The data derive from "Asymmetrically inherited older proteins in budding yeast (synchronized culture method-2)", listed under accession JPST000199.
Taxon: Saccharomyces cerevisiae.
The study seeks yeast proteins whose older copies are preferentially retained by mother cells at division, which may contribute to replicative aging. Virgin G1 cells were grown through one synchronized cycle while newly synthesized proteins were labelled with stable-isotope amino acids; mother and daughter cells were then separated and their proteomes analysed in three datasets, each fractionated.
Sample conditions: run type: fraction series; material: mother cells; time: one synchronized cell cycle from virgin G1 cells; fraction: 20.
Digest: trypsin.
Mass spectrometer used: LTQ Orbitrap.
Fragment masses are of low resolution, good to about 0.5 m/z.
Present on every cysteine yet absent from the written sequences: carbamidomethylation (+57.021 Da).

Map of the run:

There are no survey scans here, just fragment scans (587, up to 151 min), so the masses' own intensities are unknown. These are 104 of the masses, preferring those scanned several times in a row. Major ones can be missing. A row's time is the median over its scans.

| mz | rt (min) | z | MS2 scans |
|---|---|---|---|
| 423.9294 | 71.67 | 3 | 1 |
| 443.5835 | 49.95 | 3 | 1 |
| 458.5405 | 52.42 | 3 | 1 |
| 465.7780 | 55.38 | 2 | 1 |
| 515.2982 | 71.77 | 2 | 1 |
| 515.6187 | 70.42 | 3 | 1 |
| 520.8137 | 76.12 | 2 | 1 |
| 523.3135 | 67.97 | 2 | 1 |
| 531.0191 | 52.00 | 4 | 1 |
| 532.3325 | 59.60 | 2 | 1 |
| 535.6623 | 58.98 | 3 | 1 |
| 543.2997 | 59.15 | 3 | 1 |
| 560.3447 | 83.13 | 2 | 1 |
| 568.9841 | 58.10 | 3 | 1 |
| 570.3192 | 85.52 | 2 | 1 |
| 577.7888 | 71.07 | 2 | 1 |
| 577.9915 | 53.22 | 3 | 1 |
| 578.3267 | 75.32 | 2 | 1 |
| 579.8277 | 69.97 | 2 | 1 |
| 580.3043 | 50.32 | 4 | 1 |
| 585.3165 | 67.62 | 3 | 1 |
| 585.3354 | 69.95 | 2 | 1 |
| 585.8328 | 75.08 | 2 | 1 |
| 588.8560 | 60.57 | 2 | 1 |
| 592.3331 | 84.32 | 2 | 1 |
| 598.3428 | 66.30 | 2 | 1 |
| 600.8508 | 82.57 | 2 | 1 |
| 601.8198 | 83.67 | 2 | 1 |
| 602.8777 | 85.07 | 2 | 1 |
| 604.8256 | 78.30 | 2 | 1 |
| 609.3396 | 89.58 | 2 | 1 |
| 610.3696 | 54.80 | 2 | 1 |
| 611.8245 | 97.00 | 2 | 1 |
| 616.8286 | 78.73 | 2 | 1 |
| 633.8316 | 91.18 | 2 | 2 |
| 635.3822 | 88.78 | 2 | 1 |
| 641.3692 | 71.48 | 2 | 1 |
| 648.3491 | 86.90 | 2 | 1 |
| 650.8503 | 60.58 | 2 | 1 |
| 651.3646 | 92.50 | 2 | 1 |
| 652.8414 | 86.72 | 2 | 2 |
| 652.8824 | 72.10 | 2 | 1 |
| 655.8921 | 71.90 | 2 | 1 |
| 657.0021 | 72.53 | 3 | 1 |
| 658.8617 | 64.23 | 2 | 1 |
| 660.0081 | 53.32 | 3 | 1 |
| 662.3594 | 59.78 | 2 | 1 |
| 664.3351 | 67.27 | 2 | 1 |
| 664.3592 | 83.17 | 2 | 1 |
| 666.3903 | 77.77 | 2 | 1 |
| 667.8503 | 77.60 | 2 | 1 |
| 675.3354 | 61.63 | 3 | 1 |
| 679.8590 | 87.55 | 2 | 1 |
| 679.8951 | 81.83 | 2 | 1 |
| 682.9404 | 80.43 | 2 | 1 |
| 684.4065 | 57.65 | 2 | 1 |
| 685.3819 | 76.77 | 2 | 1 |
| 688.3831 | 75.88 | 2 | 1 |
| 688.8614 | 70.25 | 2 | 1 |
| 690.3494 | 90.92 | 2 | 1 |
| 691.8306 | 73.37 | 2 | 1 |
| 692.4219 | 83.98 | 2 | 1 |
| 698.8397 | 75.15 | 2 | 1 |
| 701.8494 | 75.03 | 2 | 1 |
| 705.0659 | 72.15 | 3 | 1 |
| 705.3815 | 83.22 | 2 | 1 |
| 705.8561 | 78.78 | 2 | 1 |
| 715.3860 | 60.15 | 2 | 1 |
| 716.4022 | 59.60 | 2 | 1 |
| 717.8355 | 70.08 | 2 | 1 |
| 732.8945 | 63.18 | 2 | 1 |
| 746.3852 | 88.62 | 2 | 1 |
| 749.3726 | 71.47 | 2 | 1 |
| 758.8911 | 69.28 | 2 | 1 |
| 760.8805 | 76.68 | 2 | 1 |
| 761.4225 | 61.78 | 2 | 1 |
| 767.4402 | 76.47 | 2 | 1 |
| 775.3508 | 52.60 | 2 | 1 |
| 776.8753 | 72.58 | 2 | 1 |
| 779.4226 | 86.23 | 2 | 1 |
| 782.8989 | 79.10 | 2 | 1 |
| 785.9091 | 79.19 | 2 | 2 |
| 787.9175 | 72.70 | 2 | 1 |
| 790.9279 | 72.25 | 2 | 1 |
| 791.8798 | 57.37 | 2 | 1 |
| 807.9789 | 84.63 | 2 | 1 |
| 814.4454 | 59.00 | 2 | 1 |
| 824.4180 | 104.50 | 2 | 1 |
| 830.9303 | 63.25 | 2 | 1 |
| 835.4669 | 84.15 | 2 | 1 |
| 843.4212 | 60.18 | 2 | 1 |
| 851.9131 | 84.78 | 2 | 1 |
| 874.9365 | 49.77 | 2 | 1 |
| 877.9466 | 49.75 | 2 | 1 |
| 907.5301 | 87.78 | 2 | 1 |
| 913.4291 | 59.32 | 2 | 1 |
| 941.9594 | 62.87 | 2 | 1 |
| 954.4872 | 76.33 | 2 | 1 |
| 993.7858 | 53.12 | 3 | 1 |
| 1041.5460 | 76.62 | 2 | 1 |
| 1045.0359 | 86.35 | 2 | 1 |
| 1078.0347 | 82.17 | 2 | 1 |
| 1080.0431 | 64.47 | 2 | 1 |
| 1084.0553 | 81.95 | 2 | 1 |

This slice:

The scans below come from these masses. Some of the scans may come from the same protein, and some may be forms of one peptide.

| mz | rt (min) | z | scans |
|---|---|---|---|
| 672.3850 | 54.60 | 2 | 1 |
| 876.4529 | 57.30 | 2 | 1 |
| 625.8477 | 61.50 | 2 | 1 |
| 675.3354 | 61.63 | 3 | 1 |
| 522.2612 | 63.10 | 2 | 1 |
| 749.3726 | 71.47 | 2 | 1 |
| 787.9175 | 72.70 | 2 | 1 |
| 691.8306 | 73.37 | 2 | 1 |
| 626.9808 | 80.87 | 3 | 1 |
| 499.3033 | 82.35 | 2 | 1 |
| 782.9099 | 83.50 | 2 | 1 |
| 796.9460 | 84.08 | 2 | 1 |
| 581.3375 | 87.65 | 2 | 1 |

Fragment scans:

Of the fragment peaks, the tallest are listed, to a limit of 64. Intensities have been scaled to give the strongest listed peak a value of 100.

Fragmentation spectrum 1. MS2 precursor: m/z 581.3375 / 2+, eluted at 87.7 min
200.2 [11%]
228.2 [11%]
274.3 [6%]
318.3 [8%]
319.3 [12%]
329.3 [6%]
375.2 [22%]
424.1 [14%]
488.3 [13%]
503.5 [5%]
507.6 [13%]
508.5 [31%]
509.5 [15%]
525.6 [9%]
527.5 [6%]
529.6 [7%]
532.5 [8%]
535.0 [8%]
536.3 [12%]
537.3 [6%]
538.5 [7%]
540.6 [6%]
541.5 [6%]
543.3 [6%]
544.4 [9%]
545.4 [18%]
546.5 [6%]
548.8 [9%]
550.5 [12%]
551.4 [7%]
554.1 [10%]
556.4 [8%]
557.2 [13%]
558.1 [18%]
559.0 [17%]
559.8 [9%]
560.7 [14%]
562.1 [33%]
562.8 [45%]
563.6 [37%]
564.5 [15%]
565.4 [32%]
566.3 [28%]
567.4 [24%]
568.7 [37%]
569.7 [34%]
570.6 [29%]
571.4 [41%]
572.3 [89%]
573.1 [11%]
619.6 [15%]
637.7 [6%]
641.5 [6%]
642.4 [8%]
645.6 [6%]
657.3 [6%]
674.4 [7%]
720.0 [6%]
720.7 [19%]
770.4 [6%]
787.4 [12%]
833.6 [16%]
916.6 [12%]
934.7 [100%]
Sequence: NITLTMLTVR (very strong, 99%)
Protein: Protein DOA1 (DOA1, P36037)
Labelled peaks: [(200.2, "a2"), (228.2, "b2"), (274.3, "y2"), (329.3, "b3"), (375.2, "y3"), (488.3, "y4"), (525.6, "b5-H2O"), (543.3, "b5"), (572.3, "precursor-H2O++"), (619.6, "y5"), (674.4, "b6"), (720.7, "y6"), (833.6, "y7"), (916.6, "y8-H2O"), (934.7, "y8")]

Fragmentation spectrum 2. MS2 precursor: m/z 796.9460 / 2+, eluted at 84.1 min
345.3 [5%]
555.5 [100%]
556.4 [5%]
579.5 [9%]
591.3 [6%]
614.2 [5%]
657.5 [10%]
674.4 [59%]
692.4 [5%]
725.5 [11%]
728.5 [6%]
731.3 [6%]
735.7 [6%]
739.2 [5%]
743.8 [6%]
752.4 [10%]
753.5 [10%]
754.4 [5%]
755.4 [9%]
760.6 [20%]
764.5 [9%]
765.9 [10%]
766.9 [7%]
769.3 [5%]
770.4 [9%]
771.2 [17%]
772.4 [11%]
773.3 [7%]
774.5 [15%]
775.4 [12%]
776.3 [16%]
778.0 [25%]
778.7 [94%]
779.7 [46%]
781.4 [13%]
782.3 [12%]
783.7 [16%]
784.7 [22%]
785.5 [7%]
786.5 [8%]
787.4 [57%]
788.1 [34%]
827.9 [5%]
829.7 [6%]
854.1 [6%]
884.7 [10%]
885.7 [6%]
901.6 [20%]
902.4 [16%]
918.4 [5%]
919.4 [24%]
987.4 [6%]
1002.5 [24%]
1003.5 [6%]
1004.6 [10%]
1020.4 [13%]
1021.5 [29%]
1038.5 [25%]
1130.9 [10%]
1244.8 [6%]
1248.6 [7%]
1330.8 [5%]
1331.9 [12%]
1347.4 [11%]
Sequence: NFSNQTNILPIVAR[Label:13C(6)] (very strong, 98%)
Protein: Exoribonuclease II, mitochondrial (DSS1, P39112)
Labelled peaks: [(591.3, "b5"), (657.5, "y6-NH3 or y12-H2O++"), (674.4, "y6"), (692.4, "b6"), (787.4, "y7"), (788.1, "precursor-H2O++"), (901.6, "y8"), (919.4, "b8"), (1002.5, "y9"), (1003.5, "y9 M+1"), (1130.9, "y10"), (1244.8, "y11"), (1331.9, "y12")]

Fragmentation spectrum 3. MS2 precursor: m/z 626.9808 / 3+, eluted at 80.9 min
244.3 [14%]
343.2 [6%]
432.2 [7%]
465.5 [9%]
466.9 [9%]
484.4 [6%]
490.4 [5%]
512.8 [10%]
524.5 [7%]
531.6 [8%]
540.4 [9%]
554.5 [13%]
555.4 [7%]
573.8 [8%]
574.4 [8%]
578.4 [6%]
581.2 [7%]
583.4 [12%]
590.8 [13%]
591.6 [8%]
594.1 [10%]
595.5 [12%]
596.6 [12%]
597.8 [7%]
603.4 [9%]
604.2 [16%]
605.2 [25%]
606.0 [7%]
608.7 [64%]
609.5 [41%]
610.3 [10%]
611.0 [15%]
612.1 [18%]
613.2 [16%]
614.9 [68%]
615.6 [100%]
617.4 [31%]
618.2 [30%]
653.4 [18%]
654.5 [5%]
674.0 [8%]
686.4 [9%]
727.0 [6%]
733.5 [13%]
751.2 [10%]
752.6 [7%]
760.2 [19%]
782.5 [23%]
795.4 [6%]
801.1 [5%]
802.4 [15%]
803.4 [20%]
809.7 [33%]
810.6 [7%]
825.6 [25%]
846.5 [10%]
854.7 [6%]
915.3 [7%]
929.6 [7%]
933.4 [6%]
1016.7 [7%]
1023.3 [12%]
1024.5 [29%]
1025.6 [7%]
Sequence: QTSGKPTYSFEYFVPK (very strong, 99%)
Protein: Methylenetetrahydrofolate reductase 2 (MET13, P53128)
Labelled peaks: [(244.3, "y2"), (343.2, "y3"), (432.2, "b8++"), (465.5, "y7++"), (466.9, "b9-H2O++"), (484.4, "b5-H2O"), (490.4, "y4"), (540.4, "b10-H2O++"), (590.8, "y9++"), (653.4, "y5"), (654.5, "y5 M+1"), (686.4, "b12-H2O++"), (782.5, "y6"), (809.7, "b14-H2O++"), (825.6, "y14++"), (929.6, "y7"), (1016.7, "y8")]

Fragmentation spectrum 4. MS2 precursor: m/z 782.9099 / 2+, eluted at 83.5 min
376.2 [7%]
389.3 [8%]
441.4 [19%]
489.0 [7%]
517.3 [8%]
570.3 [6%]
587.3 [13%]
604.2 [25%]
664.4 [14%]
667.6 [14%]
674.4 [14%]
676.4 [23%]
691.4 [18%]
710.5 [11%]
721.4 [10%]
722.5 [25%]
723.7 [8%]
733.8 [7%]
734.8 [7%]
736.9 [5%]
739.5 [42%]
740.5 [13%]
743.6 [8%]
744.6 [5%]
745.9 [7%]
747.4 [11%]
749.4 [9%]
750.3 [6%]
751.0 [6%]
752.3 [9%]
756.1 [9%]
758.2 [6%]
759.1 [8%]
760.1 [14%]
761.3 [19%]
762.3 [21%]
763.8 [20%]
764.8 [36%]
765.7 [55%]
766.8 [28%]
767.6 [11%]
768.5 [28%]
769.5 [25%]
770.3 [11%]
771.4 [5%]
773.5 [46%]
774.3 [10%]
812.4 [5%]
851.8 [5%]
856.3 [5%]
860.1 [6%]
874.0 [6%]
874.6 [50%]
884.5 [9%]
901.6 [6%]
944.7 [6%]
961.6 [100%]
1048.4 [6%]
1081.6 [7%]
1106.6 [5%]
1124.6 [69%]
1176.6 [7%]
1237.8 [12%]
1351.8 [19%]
Sequence: NVNLYSPLFQNQK (very strong, 99%)
Protein: Probable transcription factor TDA9 (TDA9, Q04545)
Labelled peaks: [(389.3, "y3"), (441.4, "b4"), (517.3, "y4"), (587.3, "b5-NH3"), (604.2, "b5"), (664.4, "y5"), (667.6, "y11-H2O++"), (674.4, "b6-NH3"), (676.4, "y11++"), (691.4, "b6"), (773.5, "precursor-H2O++"), (874.6, "y7"), (884.5, "b8-NH3"), (901.6, "b8"), (944.7, "y8-NH3"), (961.6, "y8"), (1048.4, "b9"), (1106.6, "y9-H2O"), (1124.6, "y9"), (1176.6, "b10"), (1237.8, "y10"), (1351.8, "y11")]

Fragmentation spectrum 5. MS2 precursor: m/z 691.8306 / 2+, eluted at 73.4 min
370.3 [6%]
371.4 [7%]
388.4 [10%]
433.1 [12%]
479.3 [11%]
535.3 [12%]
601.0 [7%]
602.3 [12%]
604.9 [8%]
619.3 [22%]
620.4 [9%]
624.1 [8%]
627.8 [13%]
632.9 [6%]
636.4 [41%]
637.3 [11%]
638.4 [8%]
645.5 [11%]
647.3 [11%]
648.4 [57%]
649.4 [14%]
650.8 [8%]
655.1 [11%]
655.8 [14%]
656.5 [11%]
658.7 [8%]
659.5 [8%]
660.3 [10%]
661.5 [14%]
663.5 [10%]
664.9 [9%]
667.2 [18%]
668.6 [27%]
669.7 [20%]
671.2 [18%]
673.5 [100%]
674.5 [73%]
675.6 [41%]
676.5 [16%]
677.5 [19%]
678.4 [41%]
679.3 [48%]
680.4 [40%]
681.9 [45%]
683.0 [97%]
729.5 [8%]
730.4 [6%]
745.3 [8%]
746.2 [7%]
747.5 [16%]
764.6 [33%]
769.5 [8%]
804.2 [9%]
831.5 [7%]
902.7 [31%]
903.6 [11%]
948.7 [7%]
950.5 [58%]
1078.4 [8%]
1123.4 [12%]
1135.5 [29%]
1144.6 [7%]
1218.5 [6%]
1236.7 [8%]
Sequence: CSGQWQTFQLK (very strong, 99%)
Protein: Protein adenylyltransferase SelO, mitochondrial (FMP40, Q08968)
Labelled peaks: [(370.3, "y3-H2O"), (371.4, "y3-NH3"), (388.4, "y3"), (433.1, "b4"), (535.3, "y4"), (602.3, "b5-NH3"), (619.3, "b5"), (620.4, "b5 M+1"), (636.4, "y5"), (637.3, "y5 M+1"), (683.0, "precursor-H2O++"), (729.5, "b6-H2O"), (747.5, "b6 or y6-NH3"), (764.6, "y6"), (831.5, "b7-NH3"), (950.5, "y7"), (1123.4, "b9"), (1135.5, "y9"), (1218.5, "b10-H2O"), (1236.7, "b10")]

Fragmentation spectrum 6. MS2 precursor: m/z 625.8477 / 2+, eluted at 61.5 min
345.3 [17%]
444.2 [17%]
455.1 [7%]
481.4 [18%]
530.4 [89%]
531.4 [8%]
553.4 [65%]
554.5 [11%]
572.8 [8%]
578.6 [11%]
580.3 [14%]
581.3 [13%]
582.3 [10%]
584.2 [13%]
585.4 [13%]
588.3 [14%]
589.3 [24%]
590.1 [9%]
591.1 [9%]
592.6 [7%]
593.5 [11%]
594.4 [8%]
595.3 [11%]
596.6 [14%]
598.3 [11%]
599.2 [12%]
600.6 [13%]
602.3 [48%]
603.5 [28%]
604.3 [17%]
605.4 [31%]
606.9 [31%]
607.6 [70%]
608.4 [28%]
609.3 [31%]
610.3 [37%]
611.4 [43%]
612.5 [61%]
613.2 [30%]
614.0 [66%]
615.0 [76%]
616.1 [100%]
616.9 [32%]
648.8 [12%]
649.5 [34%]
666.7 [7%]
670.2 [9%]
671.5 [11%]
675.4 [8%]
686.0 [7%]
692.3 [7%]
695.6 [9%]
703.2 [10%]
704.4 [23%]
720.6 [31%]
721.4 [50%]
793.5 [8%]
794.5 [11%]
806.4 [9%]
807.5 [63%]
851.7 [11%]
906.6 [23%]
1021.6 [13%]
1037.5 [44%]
Sequence: NVMVSALPTNAK[Label:13C(6)] (moderate, 75%)
Protein: Sulfite reductase [NADPH] subunit beta (MET5, P47169), if the peptide is right
Labelled peaks: [(345.3, "b3"), (444.2, "b4"), (602.3, "b6"), (649.5, "y6"), (720.6, "y7"), (794.5, "b8-H2O"), (807.5, "y8"), (906.6, "y9"), (1037.5, "y10")]

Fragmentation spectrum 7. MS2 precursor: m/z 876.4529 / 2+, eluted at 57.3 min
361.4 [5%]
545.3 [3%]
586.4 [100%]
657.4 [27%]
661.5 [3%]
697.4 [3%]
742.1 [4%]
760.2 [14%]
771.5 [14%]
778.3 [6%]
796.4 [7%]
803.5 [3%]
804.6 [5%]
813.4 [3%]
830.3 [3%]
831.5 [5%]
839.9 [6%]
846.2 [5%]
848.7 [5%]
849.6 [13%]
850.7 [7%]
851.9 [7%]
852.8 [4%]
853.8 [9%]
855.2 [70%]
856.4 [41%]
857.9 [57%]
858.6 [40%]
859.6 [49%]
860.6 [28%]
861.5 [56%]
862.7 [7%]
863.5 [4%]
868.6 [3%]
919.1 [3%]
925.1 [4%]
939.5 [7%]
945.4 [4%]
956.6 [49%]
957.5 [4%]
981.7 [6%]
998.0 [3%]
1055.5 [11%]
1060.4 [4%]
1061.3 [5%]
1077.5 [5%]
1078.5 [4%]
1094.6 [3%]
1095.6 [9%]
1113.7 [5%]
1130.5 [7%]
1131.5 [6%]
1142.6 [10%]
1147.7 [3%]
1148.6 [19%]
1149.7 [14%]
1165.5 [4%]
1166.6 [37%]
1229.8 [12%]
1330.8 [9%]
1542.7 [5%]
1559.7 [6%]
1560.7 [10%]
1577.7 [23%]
Sequence: none found

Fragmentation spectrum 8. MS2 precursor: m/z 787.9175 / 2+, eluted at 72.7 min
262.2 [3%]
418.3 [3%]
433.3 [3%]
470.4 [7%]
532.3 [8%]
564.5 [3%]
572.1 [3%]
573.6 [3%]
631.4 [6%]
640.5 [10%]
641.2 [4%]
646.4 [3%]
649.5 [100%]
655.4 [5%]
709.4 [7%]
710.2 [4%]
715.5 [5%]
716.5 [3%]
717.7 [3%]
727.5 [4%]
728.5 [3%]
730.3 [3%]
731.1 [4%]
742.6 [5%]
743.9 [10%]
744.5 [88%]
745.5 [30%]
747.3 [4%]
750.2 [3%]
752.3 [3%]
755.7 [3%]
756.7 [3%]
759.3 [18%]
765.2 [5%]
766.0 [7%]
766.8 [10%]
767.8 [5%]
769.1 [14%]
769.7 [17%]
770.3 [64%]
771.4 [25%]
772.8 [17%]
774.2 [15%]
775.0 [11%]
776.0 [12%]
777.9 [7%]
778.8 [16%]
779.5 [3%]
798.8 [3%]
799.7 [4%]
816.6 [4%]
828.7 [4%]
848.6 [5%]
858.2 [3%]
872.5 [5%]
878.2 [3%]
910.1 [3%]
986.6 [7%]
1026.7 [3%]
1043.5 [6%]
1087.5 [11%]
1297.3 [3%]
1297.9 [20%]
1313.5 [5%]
Sequence: NYPLTNIQVNGVSR (very strong, 99%)
Protein: E3 ubiquitin-protein ligase listerin (RKR1, Q04781)
Labelled peaks: [(262.2, "y2"), (418.3, "y4"), (470.4, "b4-H2O"), (532.3, "y5"), (631.4, "y6"), (640.5, "y12-H2O++"), (649.5, "y12++"), (759.3, "y7"), (778.8, "precursor-H2O++"), (816.6, "b7"), (872.5, "y8"), (986.6, "y9"), (1043.5, "b9"), (1087.5, "y10"), (1297.9, "y12"), (1313.5, "b12")]

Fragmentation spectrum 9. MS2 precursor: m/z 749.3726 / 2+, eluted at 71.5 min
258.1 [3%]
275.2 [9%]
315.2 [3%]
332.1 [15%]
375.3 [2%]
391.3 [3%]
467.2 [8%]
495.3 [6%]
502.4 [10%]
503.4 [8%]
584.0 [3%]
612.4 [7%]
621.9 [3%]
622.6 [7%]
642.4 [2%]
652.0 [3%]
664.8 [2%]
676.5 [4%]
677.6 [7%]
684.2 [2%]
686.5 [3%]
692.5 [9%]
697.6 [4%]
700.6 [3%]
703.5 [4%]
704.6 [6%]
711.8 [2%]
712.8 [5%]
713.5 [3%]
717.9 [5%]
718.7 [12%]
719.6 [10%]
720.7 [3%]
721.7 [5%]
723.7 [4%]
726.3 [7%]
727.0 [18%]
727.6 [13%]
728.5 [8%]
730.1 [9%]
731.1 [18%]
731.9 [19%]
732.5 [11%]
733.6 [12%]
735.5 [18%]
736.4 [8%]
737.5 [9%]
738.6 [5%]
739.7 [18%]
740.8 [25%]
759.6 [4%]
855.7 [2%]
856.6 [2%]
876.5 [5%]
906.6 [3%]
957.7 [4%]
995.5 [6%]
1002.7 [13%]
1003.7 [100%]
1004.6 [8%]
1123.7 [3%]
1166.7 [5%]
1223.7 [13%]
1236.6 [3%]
Sequence: NCGYPFHLQISR[Label:13C(6)] (very strong, 99%)
Protein: ADP-ribosylation factor-binding protein GGA2 (GGA2, P38817)
Labelled peaks: [(258.1, "b2-NH3"), (275.2, "b2"), (315.2, "b3-NH3"), (332.1, "b3"), (467.2, "a4"), (495.3, "b4"), (502.4, "y8++"), (584.0, "y9++"), (612.4, "y10++"), (622.6, "y5"), (692.5, "y11++"), (759.6, "y6"), (876.5, "b7"), (906.6, "y7"), (1003.7, "y8"), (1004.6, "y8 M+1"), (1166.7, "y9"), (1223.7, "y10")]

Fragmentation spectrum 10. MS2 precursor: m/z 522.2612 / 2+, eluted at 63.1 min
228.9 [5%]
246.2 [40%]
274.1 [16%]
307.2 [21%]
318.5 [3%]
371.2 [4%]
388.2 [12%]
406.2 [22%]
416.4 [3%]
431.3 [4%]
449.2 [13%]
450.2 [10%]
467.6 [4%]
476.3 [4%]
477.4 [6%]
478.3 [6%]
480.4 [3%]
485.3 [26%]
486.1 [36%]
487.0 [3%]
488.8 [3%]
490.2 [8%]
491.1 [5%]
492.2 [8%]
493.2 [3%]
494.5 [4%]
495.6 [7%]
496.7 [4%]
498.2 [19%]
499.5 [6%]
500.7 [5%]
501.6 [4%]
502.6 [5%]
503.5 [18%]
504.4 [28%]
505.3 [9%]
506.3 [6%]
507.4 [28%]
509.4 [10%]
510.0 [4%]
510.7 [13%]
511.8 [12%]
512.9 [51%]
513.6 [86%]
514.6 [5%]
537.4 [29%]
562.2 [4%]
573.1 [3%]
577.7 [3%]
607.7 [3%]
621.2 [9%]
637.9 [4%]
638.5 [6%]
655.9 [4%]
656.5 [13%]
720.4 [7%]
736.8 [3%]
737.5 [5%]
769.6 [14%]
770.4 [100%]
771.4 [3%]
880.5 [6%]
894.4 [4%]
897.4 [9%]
Sequence: unassigned

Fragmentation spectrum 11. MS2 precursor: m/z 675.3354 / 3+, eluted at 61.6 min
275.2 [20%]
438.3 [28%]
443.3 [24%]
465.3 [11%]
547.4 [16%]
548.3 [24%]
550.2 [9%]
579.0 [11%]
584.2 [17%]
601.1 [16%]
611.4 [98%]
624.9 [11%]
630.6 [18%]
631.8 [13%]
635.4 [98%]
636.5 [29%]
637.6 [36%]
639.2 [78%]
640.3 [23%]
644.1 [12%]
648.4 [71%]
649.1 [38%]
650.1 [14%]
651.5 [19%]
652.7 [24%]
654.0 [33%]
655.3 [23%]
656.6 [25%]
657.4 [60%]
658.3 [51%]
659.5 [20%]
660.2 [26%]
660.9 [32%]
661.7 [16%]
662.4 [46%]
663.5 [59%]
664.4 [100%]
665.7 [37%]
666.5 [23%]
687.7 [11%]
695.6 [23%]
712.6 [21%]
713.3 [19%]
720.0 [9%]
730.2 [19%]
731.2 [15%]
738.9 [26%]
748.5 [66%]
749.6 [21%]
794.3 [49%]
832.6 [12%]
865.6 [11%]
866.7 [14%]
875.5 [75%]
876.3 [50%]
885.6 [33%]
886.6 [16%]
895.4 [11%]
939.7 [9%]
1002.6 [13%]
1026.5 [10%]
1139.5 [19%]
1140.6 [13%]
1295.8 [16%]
Sequence: NCYYKPSILHLSGEGSAK (very strong, 99%)
Protein: Tricalbin-1 (TCB1, Q12466)
Labelled peaks: [(275.2, "b2"), (438.3, "b3"), (443.3, "y9++"), (548.3, "y6"), (584.2, "b4-NH3 or y16+++"), (601.1, "b4"), (635.4, "y7"), (636.5, "y7 M+1"), (637.6, "y17+++"), (639.2, "b10++"), (648.4, "y13++"), (695.6, "b11++"), (712.6, "y14++"), (738.9, "b12++"), (748.5, "y8"), (749.6, "y8 M+1"), (794.3, "y15++"), (866.7, "y16-H2O++"), (875.5, "y16++"), (885.6, "y9"), (886.6, "y9 M+1"), (939.7, "b17++"), (1026.5, "b8"), (1139.5, "b9"), (1140.6, "b9 M+1"), (1295.8, "y13")]

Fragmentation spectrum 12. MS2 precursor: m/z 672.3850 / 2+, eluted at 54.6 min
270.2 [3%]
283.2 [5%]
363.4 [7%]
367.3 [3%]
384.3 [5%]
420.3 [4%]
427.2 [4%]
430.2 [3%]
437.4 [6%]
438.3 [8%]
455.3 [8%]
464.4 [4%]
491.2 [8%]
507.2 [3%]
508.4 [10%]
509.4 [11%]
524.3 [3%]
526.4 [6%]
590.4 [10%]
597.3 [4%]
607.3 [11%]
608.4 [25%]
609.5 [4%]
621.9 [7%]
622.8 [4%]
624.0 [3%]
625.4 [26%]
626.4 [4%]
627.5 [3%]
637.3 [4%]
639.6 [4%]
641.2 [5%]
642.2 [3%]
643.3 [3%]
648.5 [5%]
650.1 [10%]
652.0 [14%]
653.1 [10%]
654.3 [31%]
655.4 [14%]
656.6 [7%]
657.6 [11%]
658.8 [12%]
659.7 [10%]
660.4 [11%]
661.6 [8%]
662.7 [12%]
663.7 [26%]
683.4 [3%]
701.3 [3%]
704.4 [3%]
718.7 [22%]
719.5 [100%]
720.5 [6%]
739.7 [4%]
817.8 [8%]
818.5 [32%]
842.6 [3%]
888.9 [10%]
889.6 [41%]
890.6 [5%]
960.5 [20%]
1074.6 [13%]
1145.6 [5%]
Sequence: no confident match

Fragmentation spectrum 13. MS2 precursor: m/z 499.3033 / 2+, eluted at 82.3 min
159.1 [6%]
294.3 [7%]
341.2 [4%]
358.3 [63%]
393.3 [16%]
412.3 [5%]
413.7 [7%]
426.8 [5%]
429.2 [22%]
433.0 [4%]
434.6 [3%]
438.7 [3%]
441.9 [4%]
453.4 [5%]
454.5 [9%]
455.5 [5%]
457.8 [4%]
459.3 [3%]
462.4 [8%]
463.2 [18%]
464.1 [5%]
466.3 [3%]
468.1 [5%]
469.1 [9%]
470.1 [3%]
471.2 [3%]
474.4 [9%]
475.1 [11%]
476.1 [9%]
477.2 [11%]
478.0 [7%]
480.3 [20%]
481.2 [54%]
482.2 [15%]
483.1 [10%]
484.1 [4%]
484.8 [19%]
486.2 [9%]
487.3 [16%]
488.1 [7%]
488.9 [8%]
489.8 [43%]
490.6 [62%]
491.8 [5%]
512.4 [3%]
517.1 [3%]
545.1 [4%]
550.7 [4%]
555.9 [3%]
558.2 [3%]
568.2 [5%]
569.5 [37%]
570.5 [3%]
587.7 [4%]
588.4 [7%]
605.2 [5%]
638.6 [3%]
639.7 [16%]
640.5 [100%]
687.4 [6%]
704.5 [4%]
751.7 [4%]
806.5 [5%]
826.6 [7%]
Sequence: unassigned

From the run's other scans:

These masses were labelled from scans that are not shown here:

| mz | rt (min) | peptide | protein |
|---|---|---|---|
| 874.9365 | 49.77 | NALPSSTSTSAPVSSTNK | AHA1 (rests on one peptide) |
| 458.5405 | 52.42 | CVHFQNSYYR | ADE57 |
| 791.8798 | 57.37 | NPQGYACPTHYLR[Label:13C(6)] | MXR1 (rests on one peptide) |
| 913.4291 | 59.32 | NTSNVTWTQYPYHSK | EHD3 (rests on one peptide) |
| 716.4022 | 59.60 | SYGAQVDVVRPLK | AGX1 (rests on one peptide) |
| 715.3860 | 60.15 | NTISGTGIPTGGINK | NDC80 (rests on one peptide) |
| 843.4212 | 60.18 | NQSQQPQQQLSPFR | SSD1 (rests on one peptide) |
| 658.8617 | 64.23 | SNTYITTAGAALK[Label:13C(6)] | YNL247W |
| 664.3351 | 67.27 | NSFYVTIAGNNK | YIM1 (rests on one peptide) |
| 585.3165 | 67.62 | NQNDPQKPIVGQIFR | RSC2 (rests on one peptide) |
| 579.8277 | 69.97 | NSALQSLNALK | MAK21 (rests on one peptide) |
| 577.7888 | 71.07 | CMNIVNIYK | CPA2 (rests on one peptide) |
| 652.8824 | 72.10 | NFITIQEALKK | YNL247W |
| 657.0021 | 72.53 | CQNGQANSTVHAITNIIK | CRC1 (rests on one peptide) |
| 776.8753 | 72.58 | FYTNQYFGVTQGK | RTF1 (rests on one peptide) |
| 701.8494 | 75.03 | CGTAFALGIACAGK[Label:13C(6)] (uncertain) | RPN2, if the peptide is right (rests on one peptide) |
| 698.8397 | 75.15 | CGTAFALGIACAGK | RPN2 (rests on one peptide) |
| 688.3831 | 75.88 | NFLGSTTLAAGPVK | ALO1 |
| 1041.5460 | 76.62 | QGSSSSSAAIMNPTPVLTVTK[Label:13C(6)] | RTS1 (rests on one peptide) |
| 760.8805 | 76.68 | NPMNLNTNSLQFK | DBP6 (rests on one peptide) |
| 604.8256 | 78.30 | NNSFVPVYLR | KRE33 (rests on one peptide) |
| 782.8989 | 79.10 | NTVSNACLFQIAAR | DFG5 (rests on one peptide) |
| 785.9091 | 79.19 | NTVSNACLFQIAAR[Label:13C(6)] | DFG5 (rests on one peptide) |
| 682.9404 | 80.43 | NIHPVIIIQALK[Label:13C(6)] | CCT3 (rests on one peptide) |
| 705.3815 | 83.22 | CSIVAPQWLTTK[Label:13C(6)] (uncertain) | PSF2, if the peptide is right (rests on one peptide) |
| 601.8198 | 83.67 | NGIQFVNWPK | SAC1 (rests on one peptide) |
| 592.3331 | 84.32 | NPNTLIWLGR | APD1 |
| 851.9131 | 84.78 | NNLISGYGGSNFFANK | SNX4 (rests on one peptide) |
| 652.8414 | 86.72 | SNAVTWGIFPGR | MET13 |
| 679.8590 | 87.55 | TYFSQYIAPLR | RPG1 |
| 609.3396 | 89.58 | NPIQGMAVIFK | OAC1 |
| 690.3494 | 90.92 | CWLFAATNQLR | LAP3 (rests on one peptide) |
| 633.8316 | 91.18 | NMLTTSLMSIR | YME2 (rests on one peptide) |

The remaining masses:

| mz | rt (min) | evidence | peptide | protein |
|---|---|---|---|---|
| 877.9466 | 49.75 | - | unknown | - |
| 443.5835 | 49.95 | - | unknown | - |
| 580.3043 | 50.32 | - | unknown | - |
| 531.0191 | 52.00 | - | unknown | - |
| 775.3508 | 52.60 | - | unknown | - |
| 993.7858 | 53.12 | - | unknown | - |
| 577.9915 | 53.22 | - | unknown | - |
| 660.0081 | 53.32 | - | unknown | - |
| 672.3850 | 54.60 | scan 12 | unknown | - |
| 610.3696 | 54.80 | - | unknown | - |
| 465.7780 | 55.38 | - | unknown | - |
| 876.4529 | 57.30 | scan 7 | unknown | - |
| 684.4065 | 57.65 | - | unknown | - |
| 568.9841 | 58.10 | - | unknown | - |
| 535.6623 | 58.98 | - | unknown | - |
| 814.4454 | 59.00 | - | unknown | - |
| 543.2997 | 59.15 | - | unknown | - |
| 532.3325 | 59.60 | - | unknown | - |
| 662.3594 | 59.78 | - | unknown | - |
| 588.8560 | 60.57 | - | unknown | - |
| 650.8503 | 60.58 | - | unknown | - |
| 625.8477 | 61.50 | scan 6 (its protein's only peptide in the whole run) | NVMVSALPTNAK[Label:13C(6)] (uncertain) | MET5, if the peptide is right (rests on one peptide) |
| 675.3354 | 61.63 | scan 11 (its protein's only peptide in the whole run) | NCYYKPSILHLSGEGSAK | TCB1 (rests on one peptide) |
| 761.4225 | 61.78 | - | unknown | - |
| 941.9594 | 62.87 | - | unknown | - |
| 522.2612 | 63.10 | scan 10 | unknown | - |
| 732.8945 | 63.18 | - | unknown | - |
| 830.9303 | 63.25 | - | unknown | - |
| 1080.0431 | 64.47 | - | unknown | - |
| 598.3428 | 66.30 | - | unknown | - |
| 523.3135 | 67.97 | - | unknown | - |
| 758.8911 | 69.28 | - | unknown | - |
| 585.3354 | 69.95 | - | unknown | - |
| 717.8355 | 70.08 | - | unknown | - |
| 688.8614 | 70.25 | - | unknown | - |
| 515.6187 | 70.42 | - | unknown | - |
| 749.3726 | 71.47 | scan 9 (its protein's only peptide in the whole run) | NCGYPFHLQISR[Label:13C(6)] | GGA2 (rests on one peptide) |
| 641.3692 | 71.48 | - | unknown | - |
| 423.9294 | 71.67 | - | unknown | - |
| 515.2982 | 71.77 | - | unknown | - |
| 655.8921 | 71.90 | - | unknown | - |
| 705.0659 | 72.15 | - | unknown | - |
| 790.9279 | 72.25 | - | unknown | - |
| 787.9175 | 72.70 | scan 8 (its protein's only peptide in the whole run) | NYPLTNIQVNGVSR | RKR1 (rests on one peptide) |
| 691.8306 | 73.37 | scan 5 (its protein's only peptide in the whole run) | CSGQWQTFQLK | FMP40 (rests on one peptide) |
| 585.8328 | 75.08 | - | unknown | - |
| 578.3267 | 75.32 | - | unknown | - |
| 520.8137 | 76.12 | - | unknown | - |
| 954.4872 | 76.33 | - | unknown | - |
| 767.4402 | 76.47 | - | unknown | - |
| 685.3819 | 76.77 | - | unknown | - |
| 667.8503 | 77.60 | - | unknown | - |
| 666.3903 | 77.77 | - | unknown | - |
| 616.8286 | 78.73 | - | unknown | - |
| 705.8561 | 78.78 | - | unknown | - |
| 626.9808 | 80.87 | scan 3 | QTSGKPTYSFEYFVPK | MET13 |
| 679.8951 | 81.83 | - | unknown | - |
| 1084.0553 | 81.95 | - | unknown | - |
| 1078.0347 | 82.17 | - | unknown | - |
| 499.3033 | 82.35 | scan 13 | unknown | - |
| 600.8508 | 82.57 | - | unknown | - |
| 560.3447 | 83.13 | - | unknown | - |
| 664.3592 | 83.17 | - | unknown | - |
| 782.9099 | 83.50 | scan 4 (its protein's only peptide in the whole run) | NVNLYSPLFQNQK | TDA9 (rests on one peptide) |
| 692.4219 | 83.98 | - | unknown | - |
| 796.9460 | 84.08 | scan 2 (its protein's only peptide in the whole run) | NFSNQTNILPIVAR[Label:13C(6)] | DSS1 (rests on one peptide) |
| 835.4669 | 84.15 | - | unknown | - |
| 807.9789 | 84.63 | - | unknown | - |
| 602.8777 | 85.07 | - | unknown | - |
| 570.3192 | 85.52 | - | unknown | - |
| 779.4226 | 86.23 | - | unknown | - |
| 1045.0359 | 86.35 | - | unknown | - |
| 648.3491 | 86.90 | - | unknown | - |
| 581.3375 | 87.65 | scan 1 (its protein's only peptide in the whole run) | NITLTMLTVR | DOA1 (rests on one peptide) |
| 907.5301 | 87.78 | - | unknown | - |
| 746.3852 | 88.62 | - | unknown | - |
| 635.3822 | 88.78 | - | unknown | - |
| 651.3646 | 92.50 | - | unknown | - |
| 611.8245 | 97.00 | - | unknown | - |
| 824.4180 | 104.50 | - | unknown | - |